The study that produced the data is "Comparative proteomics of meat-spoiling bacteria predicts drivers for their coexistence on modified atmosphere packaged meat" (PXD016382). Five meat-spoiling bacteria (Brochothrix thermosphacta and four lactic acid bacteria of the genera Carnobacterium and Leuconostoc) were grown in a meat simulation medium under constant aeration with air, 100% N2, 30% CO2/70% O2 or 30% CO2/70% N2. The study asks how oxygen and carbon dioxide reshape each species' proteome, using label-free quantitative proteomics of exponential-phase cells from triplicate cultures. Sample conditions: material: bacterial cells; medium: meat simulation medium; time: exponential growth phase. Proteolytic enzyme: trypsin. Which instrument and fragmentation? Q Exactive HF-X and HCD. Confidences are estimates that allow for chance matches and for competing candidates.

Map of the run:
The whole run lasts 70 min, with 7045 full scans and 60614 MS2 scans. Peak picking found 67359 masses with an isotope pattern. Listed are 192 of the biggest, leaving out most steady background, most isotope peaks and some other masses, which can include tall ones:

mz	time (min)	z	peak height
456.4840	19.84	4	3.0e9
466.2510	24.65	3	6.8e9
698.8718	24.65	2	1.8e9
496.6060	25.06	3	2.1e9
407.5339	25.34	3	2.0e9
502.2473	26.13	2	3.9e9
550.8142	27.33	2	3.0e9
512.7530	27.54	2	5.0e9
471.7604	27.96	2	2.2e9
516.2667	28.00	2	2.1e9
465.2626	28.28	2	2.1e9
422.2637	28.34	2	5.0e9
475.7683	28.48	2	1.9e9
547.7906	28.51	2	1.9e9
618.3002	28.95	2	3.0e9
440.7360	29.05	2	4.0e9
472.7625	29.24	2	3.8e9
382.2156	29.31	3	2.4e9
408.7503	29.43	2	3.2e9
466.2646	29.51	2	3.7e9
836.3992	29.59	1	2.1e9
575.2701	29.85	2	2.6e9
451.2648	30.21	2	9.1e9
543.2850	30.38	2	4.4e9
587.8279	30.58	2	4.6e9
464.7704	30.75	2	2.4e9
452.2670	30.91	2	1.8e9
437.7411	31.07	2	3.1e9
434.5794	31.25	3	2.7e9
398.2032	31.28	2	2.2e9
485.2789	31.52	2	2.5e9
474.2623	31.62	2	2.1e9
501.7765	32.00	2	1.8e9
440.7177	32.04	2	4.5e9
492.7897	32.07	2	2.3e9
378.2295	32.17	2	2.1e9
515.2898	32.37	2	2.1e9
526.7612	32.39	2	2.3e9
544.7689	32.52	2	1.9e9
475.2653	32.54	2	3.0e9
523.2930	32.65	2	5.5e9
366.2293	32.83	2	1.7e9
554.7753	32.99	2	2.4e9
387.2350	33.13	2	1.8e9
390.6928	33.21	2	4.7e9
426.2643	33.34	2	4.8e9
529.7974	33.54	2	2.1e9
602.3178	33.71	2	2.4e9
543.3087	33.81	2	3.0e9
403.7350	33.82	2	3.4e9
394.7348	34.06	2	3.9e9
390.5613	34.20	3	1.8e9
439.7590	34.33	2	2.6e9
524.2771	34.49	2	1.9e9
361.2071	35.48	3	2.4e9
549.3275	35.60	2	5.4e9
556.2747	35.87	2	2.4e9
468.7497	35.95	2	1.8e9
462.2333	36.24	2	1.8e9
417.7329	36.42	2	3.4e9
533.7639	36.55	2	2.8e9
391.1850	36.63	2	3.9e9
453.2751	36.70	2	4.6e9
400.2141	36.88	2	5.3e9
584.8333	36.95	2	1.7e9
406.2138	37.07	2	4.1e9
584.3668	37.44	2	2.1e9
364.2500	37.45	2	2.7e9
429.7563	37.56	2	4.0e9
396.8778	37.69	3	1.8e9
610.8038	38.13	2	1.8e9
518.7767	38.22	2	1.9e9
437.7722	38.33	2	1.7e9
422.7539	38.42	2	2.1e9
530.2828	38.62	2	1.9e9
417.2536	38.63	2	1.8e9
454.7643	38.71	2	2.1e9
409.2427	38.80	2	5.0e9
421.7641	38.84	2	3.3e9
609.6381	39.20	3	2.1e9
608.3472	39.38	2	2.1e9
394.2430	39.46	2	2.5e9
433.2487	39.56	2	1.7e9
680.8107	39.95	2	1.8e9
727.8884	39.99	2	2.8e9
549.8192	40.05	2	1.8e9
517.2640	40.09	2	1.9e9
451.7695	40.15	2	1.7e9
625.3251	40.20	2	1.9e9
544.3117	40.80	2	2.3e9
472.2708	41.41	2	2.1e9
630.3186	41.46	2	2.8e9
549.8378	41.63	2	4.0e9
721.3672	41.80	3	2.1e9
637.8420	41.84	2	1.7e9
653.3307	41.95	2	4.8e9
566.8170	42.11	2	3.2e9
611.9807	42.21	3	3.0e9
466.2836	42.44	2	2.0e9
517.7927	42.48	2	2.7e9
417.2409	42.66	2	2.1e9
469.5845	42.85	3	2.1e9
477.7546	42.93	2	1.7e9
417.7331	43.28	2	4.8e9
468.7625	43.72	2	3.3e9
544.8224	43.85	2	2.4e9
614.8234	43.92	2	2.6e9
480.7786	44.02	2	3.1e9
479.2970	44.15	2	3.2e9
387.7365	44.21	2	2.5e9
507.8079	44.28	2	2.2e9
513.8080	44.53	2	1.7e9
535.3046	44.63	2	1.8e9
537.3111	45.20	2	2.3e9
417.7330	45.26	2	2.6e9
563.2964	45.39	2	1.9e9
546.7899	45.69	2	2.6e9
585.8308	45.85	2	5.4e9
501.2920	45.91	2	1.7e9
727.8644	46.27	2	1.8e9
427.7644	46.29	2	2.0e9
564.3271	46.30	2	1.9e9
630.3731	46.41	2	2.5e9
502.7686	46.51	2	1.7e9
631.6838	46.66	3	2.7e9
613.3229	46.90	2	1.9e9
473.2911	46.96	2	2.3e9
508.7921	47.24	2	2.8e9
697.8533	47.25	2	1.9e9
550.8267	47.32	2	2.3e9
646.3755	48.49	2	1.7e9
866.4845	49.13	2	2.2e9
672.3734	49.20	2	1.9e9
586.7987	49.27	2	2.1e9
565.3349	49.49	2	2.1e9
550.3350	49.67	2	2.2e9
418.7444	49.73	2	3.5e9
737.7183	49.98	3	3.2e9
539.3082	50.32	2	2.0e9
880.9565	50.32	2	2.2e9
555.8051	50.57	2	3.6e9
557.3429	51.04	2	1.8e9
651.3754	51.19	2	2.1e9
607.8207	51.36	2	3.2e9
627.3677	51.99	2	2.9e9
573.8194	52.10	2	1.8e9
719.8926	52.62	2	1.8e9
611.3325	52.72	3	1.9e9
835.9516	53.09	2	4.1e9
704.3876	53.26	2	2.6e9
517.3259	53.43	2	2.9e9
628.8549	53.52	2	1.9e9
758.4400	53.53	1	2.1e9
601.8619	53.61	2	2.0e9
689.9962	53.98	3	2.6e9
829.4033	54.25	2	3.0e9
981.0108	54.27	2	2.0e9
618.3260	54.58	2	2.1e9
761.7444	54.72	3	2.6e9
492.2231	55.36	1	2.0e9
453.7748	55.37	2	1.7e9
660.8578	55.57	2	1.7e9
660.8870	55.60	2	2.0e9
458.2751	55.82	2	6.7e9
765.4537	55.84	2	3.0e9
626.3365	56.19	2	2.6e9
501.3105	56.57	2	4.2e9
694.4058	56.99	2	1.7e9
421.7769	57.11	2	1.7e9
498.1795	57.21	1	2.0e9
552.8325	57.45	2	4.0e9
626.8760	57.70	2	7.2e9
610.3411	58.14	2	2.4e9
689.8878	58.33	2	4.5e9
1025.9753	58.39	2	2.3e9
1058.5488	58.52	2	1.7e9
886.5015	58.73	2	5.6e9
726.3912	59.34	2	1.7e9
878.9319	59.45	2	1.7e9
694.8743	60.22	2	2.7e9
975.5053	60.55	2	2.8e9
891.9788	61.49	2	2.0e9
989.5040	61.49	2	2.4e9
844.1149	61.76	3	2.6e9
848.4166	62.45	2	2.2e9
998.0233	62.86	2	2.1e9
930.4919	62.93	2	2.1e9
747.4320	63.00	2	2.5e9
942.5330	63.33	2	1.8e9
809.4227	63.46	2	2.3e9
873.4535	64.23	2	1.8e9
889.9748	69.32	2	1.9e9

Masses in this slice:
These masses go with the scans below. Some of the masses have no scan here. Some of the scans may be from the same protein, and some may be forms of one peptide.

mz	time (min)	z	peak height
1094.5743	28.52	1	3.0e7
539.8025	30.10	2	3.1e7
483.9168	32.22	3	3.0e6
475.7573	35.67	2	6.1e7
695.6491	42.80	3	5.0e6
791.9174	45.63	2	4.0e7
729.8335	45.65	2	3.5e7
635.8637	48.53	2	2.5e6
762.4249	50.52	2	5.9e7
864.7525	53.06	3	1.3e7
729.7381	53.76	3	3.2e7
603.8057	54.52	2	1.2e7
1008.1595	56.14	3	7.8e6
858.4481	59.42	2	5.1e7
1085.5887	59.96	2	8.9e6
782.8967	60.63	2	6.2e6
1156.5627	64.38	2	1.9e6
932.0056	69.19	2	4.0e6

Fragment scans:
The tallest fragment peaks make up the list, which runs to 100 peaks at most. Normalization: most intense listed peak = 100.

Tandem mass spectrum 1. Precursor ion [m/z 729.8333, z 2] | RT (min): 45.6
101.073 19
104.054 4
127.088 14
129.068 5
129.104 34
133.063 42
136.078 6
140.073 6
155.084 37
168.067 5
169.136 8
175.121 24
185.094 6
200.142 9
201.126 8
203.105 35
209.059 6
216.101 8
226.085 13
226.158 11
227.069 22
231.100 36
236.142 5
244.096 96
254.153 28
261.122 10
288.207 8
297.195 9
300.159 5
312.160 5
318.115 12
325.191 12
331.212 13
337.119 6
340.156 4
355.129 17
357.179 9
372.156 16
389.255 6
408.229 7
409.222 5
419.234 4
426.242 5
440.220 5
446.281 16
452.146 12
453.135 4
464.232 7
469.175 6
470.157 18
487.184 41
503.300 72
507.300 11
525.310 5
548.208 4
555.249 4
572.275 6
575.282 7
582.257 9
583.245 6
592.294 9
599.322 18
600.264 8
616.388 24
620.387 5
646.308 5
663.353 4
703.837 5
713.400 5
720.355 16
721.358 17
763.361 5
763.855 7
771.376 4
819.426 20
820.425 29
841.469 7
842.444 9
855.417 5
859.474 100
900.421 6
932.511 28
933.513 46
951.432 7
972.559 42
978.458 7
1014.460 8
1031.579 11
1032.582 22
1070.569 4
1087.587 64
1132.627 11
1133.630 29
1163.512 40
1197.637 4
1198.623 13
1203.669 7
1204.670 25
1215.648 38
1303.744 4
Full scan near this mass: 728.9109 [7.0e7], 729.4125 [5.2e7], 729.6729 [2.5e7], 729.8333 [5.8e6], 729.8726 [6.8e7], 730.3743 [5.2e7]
Best match: ESDLNENFTFDK [fairly confident, 90%]
Ion assignments: y6 771.38, y7 900.42, y8 1014.46

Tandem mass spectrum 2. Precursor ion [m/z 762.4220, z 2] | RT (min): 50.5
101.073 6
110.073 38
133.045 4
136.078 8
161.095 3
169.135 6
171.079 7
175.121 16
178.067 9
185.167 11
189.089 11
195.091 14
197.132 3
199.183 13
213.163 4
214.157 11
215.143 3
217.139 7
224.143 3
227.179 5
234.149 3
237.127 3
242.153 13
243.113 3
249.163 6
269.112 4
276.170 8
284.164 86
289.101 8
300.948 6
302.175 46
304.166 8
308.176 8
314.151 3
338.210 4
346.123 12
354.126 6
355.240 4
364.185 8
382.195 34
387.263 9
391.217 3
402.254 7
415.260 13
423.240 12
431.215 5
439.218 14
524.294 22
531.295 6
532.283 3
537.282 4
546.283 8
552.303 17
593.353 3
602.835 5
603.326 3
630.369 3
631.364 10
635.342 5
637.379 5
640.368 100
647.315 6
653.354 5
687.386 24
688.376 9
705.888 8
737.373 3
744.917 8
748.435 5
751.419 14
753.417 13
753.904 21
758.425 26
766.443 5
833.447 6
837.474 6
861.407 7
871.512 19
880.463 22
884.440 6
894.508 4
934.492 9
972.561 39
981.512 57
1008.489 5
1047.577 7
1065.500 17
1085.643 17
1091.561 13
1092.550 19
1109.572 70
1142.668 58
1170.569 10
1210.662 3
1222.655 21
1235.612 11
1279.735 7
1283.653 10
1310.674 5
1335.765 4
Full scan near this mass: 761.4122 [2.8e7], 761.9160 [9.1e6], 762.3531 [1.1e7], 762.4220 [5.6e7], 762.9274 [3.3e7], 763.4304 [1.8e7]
Best match: STLIQTENLTFTR [fairly confident, 90%]
Ion assignments: Imm-Q 101.07, a2 161.10, b2-H2O 171.08, y1 175.12, b2 189.09, y2 276.17, b3-H2O 284.16, b3 302.18, a4 387.26, b4 415.26, y3 423.24, y4 524.29, y9-H2O++ 546.28, y5 637.38, y6 751.42, precursor-H2O++ 753.42, precursor-NH3++ 753.90, y7 880.46, y8 981.51, y9-H2O 1091.56, y9-NH3 1092.55, y9 1109.57, y10 1222.66
Probable second peptide in the scan: QIIGTQFETNFAR, 2+, precursor 762.90. Ions: b2 242.15, b3 355.24, y7 884.44, y10 1170.57, y11 1283.65

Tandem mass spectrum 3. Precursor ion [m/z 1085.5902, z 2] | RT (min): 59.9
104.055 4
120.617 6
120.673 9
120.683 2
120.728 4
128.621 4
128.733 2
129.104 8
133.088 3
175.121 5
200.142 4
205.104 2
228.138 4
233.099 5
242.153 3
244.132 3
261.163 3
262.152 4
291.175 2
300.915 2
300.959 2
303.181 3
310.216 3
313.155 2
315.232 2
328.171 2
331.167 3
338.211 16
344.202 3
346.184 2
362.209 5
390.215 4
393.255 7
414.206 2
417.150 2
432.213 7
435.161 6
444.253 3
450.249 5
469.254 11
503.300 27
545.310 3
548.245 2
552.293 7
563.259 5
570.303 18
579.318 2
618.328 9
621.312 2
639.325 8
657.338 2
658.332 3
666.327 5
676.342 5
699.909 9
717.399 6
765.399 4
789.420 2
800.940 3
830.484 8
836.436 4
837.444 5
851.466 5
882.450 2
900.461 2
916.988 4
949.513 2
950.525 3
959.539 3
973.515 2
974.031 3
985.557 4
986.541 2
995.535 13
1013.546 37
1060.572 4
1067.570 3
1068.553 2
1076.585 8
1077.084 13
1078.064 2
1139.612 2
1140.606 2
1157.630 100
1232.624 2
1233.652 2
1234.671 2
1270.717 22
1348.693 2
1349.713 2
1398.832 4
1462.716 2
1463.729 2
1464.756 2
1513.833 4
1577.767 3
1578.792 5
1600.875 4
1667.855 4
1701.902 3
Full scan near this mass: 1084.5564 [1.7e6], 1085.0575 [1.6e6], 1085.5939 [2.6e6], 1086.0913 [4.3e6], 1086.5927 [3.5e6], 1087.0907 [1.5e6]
Best match: [Gln->pyro-Glu]-QIIMTSDKLPTEIVDLQSR [confident, 99%]
Ion assignments: Imm-M 104.06, y1 175.12, internal MT-CO 205.10, internal MT 233.10, internal LQ 242.15, internal DK 244.13, y2 262.15, a3 310.22, internal SDK-H2O 313.16, internal IMT-H2O 328.17, internal SDK 331.17, b3 338.21, internal IMT 346.18, y3 390.22, internal TSDK 432.21, internal MTSD 435.16, internal SDKL 444.25, b4 469.25, y4 503.30, b5-H2O 552.29, b5 570.30, y10++ 579.32, y5 618.33, b6-H2O 639.33, b6 657.34, y12++ 699.91, y6 717.40, y14++ 800.94, y7 830.48, y15++ 851.47, b8-H2O 882.45, b8 900.46, y16++ 916.99, a9 985.56, b9-H2O 995.54, b9 1013.55, y9 1060.57, precursor-H2O++ 1076.59, precursor-NH3++ 1077.08, y10-H2O 1139.61, y10-NH3 1140.61, y10 1157.63, y11 1270.72, y13 1513.83, y14 1600.88
Probable second peptide in the scan: LFTMVNDNGVQLAVTDFGAR, 2+, precursor 1084.56. Ions: b2 261.16, y3 303.18, b3 362.21, y4 450.25, y6 666.33, y7 765.40, y8 836.44

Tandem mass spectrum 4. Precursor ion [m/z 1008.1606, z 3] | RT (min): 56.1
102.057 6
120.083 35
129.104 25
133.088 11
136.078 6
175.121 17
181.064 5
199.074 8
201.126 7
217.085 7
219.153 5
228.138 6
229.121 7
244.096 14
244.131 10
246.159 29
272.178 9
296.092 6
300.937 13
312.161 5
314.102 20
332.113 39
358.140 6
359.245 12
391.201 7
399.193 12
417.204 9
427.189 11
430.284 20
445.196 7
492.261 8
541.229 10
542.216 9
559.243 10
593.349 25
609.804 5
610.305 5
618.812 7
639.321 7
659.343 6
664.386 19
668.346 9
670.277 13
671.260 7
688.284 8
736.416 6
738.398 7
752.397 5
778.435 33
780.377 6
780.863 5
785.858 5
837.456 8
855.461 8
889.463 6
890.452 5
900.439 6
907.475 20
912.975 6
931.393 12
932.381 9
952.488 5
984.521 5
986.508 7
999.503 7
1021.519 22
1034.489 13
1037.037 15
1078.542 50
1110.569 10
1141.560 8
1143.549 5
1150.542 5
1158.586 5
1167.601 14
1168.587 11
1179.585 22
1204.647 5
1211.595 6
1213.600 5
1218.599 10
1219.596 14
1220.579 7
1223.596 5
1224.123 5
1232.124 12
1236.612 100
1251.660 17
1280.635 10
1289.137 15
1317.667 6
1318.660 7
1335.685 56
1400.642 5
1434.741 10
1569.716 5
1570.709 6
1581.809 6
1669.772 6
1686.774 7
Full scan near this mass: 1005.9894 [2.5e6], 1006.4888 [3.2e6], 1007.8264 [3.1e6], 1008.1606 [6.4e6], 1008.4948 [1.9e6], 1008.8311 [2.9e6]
Best match: ESDLNENFTFDKFVVGTGNENAYAIAR with an M+1 precursor [confident, 99%]
Ion assignments: a1 102.06, Imm-F 120.08, Imm-Y 136.08, y1 175.12, b2-H2O 199.07, internal DL-CO 201.13, b2 217.09, internal LN 228.14, internal DL 229.12, internal NE 244.10, internal DK 244.13, y2 246.16, b3-H2O 314.10, b3 332.11, internal NEN 358.14, y3 359.25, internal FDK 391.20, a4 417.20, b4-H2O 427.19, y4 430.28, b4 445.20, b5-H2O 541.23, b5-NH3 542.22, b5 559.24, y5 593.35, y12-H2O++ 609.80, y12-NH3++ 610.31, y12++ 618.81, y13-H2O++ 659.34, y6 664.39, y13++ 668.35, b6-H2O 670.28, b6-NH3 671.26, b6 688.28, y7 778.44, b13-NH3++ 785.86, y16++ 855.46, y8-H2O 889.46, y8-NH3 890.45, y8 907.48, y17++ 912.98, b8-H2O 931.39, b8-NH3 932.38, y18++ 986.51, y9 1021.52, y19++ 1037.04, y10 1078.54, y20++ 1110.57, y21-H2O++ 1158.59, y21++ 1167.60, y11 1179.59, y12-H2O 1218.60, y12-NH3 1219.60, y22-NH3++ 1223.60, y22++ 1232.12, y12 1236.61, y23-NH3++ 1280.64, y23++ 1289.14, y13-H2O 1317.67, y13-NH3 1318.66, y13 1335.69, y14 1434.74, b13-H2O 1569.72, b13-NH3 1570.71, y15 1581.81, b14-NH3 1669.77, b14 1686.77

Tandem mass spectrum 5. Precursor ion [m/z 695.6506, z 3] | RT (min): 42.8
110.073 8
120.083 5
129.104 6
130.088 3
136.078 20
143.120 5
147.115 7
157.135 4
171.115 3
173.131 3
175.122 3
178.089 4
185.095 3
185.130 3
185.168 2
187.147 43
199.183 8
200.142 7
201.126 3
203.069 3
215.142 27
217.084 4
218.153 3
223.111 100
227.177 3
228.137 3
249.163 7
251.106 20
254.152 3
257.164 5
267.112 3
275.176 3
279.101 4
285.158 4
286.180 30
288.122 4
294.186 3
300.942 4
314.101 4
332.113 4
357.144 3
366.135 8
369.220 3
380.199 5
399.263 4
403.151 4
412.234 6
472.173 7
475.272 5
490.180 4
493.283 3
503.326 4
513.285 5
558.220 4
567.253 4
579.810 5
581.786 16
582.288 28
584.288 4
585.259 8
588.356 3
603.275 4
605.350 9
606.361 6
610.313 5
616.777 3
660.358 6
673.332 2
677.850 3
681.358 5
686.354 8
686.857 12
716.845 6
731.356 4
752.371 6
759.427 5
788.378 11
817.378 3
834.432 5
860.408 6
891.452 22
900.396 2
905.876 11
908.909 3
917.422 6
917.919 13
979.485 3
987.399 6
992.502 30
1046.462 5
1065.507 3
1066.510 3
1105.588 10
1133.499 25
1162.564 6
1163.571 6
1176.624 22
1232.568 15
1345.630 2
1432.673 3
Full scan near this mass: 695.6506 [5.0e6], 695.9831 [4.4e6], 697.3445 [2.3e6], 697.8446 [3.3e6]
Best match: SYDSEASIVSEEGFGDHQK [confident, 99%]
Ion assignments: Imm-H 110.07, Imm-F 120.08, y1-H2O 129.10, y1-NH3 130.09, Imm-Y 136.08, y1 147.12, a2 223.11, b2 251.11, y2-H2O 257.16, y2 275.18, internal SEA 288.12, internal DSE-H2O 314.10, internal DSE 332.11, b3 366.14, internal DSEA 403.15, y3 412.23, y10++ 567.25, y5 584.29, y12++ 673.33, y13++ 716.85, y6 731.36, y14++ 752.37, y7 788.38, y16++ 860.41, y8-NH3 900.40, b17++ 905.88, y17-H2O++ 908.91, y8 917.42, y17++ 917.92, y9 1046.46, y10 1133.50, y11 1232.57, y13 1432.67

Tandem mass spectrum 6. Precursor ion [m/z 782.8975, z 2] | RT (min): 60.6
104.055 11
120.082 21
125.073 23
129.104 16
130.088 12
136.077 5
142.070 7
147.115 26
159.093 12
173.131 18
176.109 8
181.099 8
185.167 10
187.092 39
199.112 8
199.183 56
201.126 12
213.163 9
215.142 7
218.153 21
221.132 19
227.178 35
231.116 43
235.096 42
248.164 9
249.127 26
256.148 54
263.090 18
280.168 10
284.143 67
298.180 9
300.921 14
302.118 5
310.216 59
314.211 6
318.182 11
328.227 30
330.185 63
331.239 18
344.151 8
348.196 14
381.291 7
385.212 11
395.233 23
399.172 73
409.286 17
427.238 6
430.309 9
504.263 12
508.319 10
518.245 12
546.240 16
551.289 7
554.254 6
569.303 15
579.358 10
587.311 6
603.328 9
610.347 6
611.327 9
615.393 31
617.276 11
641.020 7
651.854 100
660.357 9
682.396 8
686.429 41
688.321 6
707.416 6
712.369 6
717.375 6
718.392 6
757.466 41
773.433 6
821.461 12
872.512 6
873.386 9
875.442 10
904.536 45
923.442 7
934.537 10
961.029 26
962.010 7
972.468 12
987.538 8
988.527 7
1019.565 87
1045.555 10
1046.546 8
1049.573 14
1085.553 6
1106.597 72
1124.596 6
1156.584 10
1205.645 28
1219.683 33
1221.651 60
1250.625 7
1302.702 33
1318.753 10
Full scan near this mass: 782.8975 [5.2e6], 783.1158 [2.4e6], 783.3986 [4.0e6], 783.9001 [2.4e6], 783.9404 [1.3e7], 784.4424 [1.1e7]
Best match: MMPWDFAAGQVLAK [confident, 99%]
Ion assignments: Imm-M 104.06, Imm-F 120.08, y1-H2O 129.10, y1-NH3 130.09, y1 147.12, Imm-W 159.09, y2-NH3 201.13, y2 218.15, a2 235.10, b2 263.09, y3-NH3 314.21, y3 331.24, internal PWD 399.17, y4 430.31, internal PWDF 546.24, y11++ 603.33, y6 615.39, internal PWDFA 617.28, y12++ 651.85, y7 686.43, internal PWDFAA 688.32, y13++ 717.38, y8 757.47, y9 904.54, y10 1019.57, y11 1205.65, y12 1302.70
Probable second peptide in the scan: LITVPTVSTTIPHDVLGVWGGGK, 3+, precursor 783.12. Ions: b2 227.18, y4 318.18, b3 328.23, y5 504.26, y7 660.36, y9 872.51, y10 987.54, y11 1124.60, y12 1221.65

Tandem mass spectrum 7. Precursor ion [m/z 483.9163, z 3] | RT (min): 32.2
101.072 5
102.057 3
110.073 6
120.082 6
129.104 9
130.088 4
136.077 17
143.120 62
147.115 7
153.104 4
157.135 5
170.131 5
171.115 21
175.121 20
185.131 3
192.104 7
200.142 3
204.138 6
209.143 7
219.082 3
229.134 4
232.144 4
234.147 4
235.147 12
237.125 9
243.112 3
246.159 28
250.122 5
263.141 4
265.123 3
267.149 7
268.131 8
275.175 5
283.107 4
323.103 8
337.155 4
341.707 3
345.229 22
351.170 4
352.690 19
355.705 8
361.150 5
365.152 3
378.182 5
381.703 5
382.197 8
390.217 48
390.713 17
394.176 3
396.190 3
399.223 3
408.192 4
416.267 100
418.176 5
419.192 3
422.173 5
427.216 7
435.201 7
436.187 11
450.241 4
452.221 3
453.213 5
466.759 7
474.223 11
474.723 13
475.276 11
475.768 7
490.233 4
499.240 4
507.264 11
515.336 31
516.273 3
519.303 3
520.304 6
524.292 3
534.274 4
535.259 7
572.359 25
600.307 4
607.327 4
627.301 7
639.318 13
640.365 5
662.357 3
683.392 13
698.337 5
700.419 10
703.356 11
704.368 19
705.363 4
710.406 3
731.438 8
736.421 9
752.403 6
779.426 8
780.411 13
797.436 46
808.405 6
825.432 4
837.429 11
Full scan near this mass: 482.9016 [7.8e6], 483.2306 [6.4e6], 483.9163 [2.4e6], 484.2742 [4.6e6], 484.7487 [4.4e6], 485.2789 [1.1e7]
Best match: THLM[Oxidation]QAIGNAYSK [fairly confident, 90%]
Ion assignments: Imm-Q 101.07, Imm-H 110.07, y1-H2O 129.10, y1-NH3 130.09, Imm-Y 136.08, y1 147.12, y2 234.15, b4++ 250.12, y4-H2O 450.24, b4 499.24, b5 627.30, y6 639.32, b6 698.34, y7 752.40

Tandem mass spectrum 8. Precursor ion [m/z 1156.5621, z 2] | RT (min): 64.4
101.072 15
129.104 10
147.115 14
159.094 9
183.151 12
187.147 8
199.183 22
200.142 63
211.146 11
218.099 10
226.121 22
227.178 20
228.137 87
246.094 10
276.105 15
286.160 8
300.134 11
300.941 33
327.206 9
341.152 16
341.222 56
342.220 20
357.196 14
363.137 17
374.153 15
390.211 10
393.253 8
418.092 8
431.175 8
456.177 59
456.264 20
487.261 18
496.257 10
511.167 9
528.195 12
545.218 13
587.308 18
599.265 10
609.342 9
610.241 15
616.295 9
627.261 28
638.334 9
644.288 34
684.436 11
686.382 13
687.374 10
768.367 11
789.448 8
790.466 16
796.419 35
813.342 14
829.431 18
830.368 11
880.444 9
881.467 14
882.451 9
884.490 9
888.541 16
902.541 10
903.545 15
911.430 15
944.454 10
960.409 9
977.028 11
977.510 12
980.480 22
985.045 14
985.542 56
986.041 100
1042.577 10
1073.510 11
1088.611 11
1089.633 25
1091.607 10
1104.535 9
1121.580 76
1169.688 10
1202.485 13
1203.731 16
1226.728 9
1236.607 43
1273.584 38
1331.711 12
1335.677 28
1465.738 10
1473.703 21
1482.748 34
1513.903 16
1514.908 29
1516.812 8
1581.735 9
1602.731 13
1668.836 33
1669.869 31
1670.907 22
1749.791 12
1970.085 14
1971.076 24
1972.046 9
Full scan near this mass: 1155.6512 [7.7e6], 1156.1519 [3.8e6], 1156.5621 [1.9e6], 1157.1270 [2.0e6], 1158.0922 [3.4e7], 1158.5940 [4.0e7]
Best match: NMQGNVWFVDPIDGTMNFVK [confident, 99%]
Ion assignments: Imm-Q 101.07, y1-H2O 129.10, y1 147.12, Imm-W 159.09, a2 218.10, b2 246.09, internal QGN 300.13, b3 374.15, y3 393.25, b4 431.18, b5-NH3 528.20, b5 545.22, a6 616.30, b6-NH3 627.26, y5 638.33, b6 644.29, y7 796.42, b7-NH3 813.34, b7 830.37, y8 911.43, b8-NH3 960.41, y10-NH3 1104.54, y10 1121.58, y11 1236.61, y12 1335.68, y13-NH3 1465.74, y13 1482.75, y14 1668.84

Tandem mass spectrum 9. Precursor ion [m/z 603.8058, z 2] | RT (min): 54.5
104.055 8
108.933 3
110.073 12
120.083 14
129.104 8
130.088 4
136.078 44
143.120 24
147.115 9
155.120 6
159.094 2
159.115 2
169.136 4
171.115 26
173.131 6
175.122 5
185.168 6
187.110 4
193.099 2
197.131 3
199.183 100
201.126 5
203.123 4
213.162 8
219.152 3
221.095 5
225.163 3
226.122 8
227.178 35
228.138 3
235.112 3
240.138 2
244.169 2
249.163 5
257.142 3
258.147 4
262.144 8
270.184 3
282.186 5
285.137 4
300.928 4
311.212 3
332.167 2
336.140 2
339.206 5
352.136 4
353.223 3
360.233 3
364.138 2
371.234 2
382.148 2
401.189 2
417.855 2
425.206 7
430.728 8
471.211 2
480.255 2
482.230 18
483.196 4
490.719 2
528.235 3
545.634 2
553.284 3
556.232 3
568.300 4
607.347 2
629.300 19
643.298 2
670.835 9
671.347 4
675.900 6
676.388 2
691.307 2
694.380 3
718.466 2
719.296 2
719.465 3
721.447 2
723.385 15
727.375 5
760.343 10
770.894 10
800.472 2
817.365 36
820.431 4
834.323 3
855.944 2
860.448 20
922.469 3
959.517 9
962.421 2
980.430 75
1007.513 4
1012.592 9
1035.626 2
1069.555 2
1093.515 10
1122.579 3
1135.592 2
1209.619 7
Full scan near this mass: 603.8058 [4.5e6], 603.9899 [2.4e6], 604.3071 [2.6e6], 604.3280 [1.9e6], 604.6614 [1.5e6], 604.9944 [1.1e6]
Best match: LLYGMFGYDK [confident, 99%]
Ion assignments: Imm-M 104.06, Imm-F 120.08, y1-H2O 129.10, y1-NH3 130.09, Imm-Y 136.08, y1 147.12, internal YG-CO 193.10, a2 199.18, internal YG 221.10, b2 227.18, y2 262.14, internal GMF 336.14, internal YGM 352.14, y3 425.21, y4 482.23, internal FGYD 483.20, y8++ 490.72, y5 629.30, y6 760.34, y7 817.37, y8-H2O 962.42, y8 980.43, y9 1093.52

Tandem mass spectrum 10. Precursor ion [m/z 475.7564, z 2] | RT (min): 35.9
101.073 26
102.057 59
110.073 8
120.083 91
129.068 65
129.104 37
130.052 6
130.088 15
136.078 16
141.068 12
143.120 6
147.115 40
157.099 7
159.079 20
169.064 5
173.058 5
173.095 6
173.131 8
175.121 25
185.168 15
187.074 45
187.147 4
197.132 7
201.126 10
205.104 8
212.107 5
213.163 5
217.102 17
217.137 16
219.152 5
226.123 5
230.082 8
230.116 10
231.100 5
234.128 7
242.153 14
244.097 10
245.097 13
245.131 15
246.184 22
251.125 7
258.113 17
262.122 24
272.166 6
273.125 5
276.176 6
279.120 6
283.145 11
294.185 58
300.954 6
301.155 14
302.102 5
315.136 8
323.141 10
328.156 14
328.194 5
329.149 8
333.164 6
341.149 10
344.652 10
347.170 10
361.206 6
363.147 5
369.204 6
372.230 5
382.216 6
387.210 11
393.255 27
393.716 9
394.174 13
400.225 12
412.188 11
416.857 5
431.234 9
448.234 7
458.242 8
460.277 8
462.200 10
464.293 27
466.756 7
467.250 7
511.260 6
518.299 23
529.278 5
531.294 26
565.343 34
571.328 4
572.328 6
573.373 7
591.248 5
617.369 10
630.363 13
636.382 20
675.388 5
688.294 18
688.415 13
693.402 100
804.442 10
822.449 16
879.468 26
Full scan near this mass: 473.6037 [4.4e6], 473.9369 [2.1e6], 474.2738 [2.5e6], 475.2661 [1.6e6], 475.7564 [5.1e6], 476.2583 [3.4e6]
Best match: AGEGATAVFK [confident, 99%]
Ion assignments: a2 101.07, Imm-E 102.06, Imm-F 120.08, b2 129.07, y1-H2O 129.10, y1-NH3 130.09, y1 147.12, a3 230.12, internal GEG 244.10, b3 258.11, internal TAV 272.17, y2-H2O 276.18, y2 294.19, internal GATA 301.16, b4 315.14, y3 393.26, y9-H2O++ 431.23, y4 464.29, precursor-H2O++ 466.76, y5 565.34, y6 636.38, y7-H2O 675.39, y7 693.40, y8-H2O 804.44, y8 822.45, y9 879.47

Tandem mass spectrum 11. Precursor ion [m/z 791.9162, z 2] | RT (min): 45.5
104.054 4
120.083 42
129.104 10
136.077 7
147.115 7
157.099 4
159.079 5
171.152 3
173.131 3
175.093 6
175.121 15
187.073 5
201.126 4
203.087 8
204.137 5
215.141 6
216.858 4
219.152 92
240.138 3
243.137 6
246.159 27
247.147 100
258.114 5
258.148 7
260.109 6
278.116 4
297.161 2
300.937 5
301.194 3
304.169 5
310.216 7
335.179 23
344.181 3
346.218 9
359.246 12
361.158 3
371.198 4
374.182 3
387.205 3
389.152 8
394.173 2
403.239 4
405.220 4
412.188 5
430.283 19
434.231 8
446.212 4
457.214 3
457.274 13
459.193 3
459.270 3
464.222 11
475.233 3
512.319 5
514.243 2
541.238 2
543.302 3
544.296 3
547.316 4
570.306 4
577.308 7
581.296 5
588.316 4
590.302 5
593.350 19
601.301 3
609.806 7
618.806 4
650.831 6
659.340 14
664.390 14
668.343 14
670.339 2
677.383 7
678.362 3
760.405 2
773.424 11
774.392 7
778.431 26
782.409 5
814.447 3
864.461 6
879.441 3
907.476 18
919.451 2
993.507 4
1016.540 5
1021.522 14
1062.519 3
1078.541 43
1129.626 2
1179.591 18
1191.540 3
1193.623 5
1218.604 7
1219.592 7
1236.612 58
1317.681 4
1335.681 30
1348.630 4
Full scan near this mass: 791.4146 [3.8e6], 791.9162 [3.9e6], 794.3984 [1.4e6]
Best match: FVVGTGNENAYAIAR with an M+1 precursor [confident, 99%]
Ion assignments: Imm-F 120.08, internal VG-CO 129.10, Imm-Y 136.08, internal VG 157.10, internal GT 159.08, y1 175.12, a2 219.15, internal VGT-H2O 240.14, y2 246.16, b2 247.15, internal VGT 258.15, b3 346.22, y3 359.25, b4 403.24, y4 430.28, b6-H2O 543.30, y11-H2O++ 581.30, y11++ 590.30, y5 593.35, y12-H2O++ 609.81, y12++ 618.81, y13-H2O++ 659.34, y6 664.39, y13++ 668.34, y7 778.43, precursor-H2O++ 782.41, y8 907.48, y9 1021.52, y10 1078.54, y11 1179.59, y12-H2O 1218.60, y12-NH3 1219.59, y12 1236.61, y13-H2O 1317.68, y13 1335.68

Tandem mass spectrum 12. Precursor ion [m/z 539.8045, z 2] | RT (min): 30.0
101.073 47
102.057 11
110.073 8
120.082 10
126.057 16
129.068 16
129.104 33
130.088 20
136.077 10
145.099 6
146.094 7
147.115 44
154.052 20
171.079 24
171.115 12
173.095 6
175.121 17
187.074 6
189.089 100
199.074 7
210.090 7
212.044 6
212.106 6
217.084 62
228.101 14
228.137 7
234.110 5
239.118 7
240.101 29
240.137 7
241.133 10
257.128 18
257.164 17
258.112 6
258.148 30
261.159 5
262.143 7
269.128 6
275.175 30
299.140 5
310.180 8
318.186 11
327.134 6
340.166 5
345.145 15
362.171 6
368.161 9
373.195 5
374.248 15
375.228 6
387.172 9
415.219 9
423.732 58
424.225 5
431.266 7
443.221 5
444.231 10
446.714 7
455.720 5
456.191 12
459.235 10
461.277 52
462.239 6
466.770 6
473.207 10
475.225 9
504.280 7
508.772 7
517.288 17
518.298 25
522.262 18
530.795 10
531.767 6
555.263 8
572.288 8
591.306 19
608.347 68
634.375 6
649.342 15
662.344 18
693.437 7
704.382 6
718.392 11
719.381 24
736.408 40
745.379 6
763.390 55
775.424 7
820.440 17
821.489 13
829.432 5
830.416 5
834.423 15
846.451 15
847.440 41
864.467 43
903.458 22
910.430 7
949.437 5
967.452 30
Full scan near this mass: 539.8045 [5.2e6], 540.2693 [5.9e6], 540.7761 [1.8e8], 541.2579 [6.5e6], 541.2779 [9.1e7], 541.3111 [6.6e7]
Against scan 10, the neutral mass is about 128.10 Da heavier. Recurring here: that scan's b2, b3 and y1. Shifted by that mass: scan 10's y5 to 693.44 (y6 here), y7 to 821.49 (y8 here).
Best match: AGEGATAVFKK [tentative, 50%]
Ion assignments: a2 101.07, Imm-E 102.06, Imm-F 120.08, b2 129.07, y1-H2O 129.10, y1-NH3 130.09, y1 147.12, b3-H2O 240.10, b3 258.11, b5-H2O 368.16, y9-H2O++ 466.77, y10++ 504.28, precursor-H2O++ 530.80, y6 693.44, y8 821.49
Probable second peptide in the scan: SEQQFSVQK, 2+, precursor 540.77. Ions: b2 217.08, y2 275.18, b3 345.15, y4 461.28, b4 473.21, y5 608.35, y6 736.41, y7 864.47

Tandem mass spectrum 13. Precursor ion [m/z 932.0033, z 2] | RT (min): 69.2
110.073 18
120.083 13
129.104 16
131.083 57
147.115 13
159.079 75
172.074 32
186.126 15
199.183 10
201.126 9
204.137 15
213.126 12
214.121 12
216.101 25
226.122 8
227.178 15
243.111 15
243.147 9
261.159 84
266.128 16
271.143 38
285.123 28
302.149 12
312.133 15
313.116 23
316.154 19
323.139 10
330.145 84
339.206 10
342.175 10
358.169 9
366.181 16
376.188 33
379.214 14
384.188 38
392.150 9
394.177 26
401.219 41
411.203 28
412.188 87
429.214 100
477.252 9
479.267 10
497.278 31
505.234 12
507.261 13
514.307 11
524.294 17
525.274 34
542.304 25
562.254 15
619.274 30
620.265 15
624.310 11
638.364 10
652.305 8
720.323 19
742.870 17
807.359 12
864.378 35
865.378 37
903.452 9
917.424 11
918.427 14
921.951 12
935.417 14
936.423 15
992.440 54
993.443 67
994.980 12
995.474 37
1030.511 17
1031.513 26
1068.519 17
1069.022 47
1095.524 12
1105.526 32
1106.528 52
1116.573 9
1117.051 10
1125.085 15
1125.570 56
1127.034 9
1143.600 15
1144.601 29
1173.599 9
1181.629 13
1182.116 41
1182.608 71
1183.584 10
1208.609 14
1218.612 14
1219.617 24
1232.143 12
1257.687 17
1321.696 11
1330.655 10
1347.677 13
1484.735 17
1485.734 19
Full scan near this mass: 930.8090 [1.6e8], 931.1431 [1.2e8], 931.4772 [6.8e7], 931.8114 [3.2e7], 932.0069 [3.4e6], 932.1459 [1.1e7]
Best match: TVDLLLIDDIQFWSGK [leaning, 80%]
Ion assignments: Imm-F 120.08, y1-H2O 129.10, y1 147.12, y2-H2O 186.13, b2 201.13, y2 204.14, b3 316.15, y4 477.25, y9 1095.52, y10 1208.61, y11 1321.70
Probable second peptide in the scan: SAGNVILFFDEIHQILGAGSTGGEDGGK, 3+, precursor 930.47. Ions: b2 159.08, b3 216.10, y3 261.16, b4 330.15, y4 376.19, b5 429.21, y5 505.23, b6 542.30, y6 562.25, y7 619.27, y8 720.32, y9 807.36, y10 864.38, y11 935.42, y12 992.44, y13 1105.53, y14 1218.61

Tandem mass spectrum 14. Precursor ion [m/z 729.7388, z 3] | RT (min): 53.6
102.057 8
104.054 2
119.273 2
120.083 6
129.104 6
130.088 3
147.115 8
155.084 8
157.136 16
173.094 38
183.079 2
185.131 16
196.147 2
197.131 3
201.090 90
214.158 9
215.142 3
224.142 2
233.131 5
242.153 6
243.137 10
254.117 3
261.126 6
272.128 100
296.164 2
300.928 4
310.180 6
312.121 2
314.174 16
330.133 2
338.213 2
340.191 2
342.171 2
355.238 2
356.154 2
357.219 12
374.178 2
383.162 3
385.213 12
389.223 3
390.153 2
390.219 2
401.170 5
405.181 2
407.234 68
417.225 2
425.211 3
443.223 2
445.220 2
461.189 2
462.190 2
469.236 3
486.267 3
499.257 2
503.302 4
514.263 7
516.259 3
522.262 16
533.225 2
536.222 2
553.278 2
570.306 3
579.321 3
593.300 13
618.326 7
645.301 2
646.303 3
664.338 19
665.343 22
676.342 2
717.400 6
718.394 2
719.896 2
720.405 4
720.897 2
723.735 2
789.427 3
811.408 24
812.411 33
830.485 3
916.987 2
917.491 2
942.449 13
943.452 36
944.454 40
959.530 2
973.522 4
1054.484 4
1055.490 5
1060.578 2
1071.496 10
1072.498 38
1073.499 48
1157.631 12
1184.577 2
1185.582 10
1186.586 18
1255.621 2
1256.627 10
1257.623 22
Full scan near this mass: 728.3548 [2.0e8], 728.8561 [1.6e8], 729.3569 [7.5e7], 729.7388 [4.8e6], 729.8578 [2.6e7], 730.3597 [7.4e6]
Against scan 3, this peptide measures about 17.03 Da heavier. The peaks in common include scan 3's y4, y5, y6, y7, y9, y10, y10++ and y16++. Shifted by that mass: that scan's b3 to 355.24, b8 to 917.49.
Best match: QIIMTSDKLPTEIVDLQSR [confident, 99%]
Ion assignments: Imm-E 102.06, Imm-M 104.05, a2 214.16, b2-H2O 224.14, b2 242.15, b3-NH3 338.21, b3 355.24, y3 390.22, y7-NH3++ 407.23, y4 503.30, b5-NH3 570.31, y10++ 579.32, y5 618.33, y6 717.40, precursor-H2O+++ 723.74, y7 830.49, y16++ 916.99, b8 917.49, y8 959.53, y17++ 973.52, y9 1060.58, y10 1157.63
Probable second peptide in the scan: AEALEMFAADPYK, 2+, precursor 728.36. Ions: y1 147.12, b2 201.09, b3 272.13, y2 310.18, b4 385.21, y4 522.26, y5 593.30, b6 645.30, y6 664.34, y7 811.41, y8 942.45, y9 1071.50, y10 1184.58, y11 1255.62

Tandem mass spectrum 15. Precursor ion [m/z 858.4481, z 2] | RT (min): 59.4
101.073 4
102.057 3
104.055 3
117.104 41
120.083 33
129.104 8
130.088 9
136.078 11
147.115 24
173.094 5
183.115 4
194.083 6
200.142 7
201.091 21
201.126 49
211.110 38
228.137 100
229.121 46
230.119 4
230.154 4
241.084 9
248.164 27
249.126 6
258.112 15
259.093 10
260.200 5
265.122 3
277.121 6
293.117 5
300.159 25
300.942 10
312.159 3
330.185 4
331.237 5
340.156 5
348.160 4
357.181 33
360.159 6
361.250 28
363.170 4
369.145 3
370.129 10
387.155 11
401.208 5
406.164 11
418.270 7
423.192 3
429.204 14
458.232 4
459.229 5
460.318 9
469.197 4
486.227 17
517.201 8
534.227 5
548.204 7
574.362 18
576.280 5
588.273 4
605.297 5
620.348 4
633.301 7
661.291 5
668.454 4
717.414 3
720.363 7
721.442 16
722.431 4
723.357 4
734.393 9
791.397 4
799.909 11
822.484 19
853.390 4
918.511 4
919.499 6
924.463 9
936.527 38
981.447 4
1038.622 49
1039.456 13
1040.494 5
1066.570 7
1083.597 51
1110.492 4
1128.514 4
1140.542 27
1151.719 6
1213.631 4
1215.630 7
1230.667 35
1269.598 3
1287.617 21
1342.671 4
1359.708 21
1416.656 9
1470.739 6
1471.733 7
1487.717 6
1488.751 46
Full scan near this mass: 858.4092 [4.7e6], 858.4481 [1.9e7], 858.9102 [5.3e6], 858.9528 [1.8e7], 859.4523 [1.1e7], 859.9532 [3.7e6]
Best match: VQEEFFNTFNVLTK [confident, 99%]
Ion assignments: Imm-Q 101.07, Imm-E 102.06, Imm-F 120.08, y1-H2O 129.10, y1-NH3 130.09, y1 147.12, a2 200.14, b2-NH3 211.11, b2 228.14, y2-H2O 230.15, y2 248.16, internal TF 249.13, internal QE 258.11, internal EF 277.12, b3-NH3 340.16, b3 357.18, y3 361.25, internal FNT 363.17, internal QEE-H2O 369.15, internal QEE 387.16, internal EEF 406.16, a4 458.23, y4 460.32, b4-NH3 469.20, b4 486.23, internal QEEF 534.23, y5 574.36, a5 605.30, b5 633.30, y13-H2O++ 799.91, y7 822.48, y8-H2O 918.51, y8-NH3 919.50, y8 936.53, y9-NH3 1066.57, y9 1083.60, y10-NH3 1213.63, y10 1230.67, y11 1359.71, y12-H2O 1470.74, y12-NH3 1471.73, y12 1488.75

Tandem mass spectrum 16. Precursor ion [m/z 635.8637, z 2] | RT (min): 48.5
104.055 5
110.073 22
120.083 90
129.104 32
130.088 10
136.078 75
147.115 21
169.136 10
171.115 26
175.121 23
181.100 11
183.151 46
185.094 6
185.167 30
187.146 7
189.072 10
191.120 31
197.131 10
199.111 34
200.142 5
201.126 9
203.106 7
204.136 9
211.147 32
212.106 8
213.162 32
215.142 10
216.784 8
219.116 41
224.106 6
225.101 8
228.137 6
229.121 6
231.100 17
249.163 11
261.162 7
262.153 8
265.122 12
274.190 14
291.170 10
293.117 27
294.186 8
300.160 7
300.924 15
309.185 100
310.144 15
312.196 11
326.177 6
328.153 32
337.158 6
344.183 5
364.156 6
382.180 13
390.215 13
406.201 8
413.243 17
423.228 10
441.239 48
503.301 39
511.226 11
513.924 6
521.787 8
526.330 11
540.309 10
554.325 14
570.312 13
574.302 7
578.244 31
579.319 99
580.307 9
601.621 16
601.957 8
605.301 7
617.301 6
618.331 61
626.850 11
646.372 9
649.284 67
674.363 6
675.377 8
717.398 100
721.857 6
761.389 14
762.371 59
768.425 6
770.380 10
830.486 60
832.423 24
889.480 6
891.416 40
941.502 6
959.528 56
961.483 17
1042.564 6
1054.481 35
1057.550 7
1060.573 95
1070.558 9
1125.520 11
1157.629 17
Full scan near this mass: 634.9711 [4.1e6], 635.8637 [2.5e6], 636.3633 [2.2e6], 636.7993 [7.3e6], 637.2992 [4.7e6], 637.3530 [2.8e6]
Relative to scan 14, the neutral mass is about 916.48 Da lighter. Recurring here: that scan's y4, y5, y6, y7, y8, y9, y10 and y10++.
Best match: LPTEIVDLQSR [confident, 99%]
Ion assignments: y1 175.12, a2 183.15, b2 211.15, y2 262.15, b3-H2O 294.19, internal PTE-H2O 310.14, b3 312.20, internal PTE 328.15, y3 390.22, a4 413.24, b4-H2O 423.23, b4 441.24, y4 503.30, y9-H2O++ 521.79, a5 526.33, internal PTEIV 540.31, b5 554.33, y10-H2O++ 570.31, y10++ 579.32, y5 618.33, precursor-H2O++ 626.85, y6 717.40, b7 768.43, y7 830.49, y8 959.53, y9-H2O 1042.56, y9 1060.57, y10 1157.63

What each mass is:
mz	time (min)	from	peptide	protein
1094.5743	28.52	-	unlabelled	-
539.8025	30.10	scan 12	AGEGATAVFKK (uncertain)	dnaA, if the peptide is right
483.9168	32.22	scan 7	THLM[Oxidation]QAIGNAYSK	dnaA
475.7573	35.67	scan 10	AGEGATAVFK	dnaA
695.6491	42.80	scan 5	SYDSEASIVSEEGFGDHQK	Inositol monophosphatase family protein (A0A9Q3SXS6)
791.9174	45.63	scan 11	FVVGTGNENAYAIAR with an M+1 precursor	dnaA
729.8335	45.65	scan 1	ESDLNENFTFDK	dnaA
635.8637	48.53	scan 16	LPTEIVDLQSR	dnaA
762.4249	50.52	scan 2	STLIQTENLTFTR	dnaA
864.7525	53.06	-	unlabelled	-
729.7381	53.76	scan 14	QIIMTSDKLPTEIVDLQSR	dnaA
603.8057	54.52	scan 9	LLYGMFGYDK	Inositol monophosphatase family protein (A0A9Q3SXS6)
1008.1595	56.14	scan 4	ESDLNENFTFDKFVVGTGNENAYAIAR with an M+1 precursor	dnaA
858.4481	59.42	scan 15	VQEEFFNTFNVLTK	dnaA
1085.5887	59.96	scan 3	[Gln->pyro-Glu]-QIIMTSDKLPTEIVDLQSR	dnaA
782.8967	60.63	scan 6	MMPWDFAAGQVLAK	Inositol monophosphatase family protein (A0A9Q3SXS6)
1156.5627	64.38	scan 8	NMQGNVWFVDPIDGTMNFVK	Inositol monophosphatase family protein (A0A9Q3SXS6)
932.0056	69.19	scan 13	TVDLLLIDDIQFWSGK (uncertain)	dnaA, if the peptide is right

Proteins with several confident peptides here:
- Scans 1, 2, 3, 4, 7, 10, 11, 14, 15 and 16: 9 peptides of Chromosomal replication initiator protein DnaA (dnaA, A0A9Q3SWS5). These scans cover residues 93-132, 156-168, 193-202, 225-238 and 242-260 of its 448 residues. Scans 12 and 13 may belong here too.
- Scans 5, 6, 8 and 9: 4 peptides of Inositol monophosphatase family protein (C122C_0300, A0A9Q3SXS6). These scans cover residues 63-101, 167-176 and 209-222 of its 261 residues.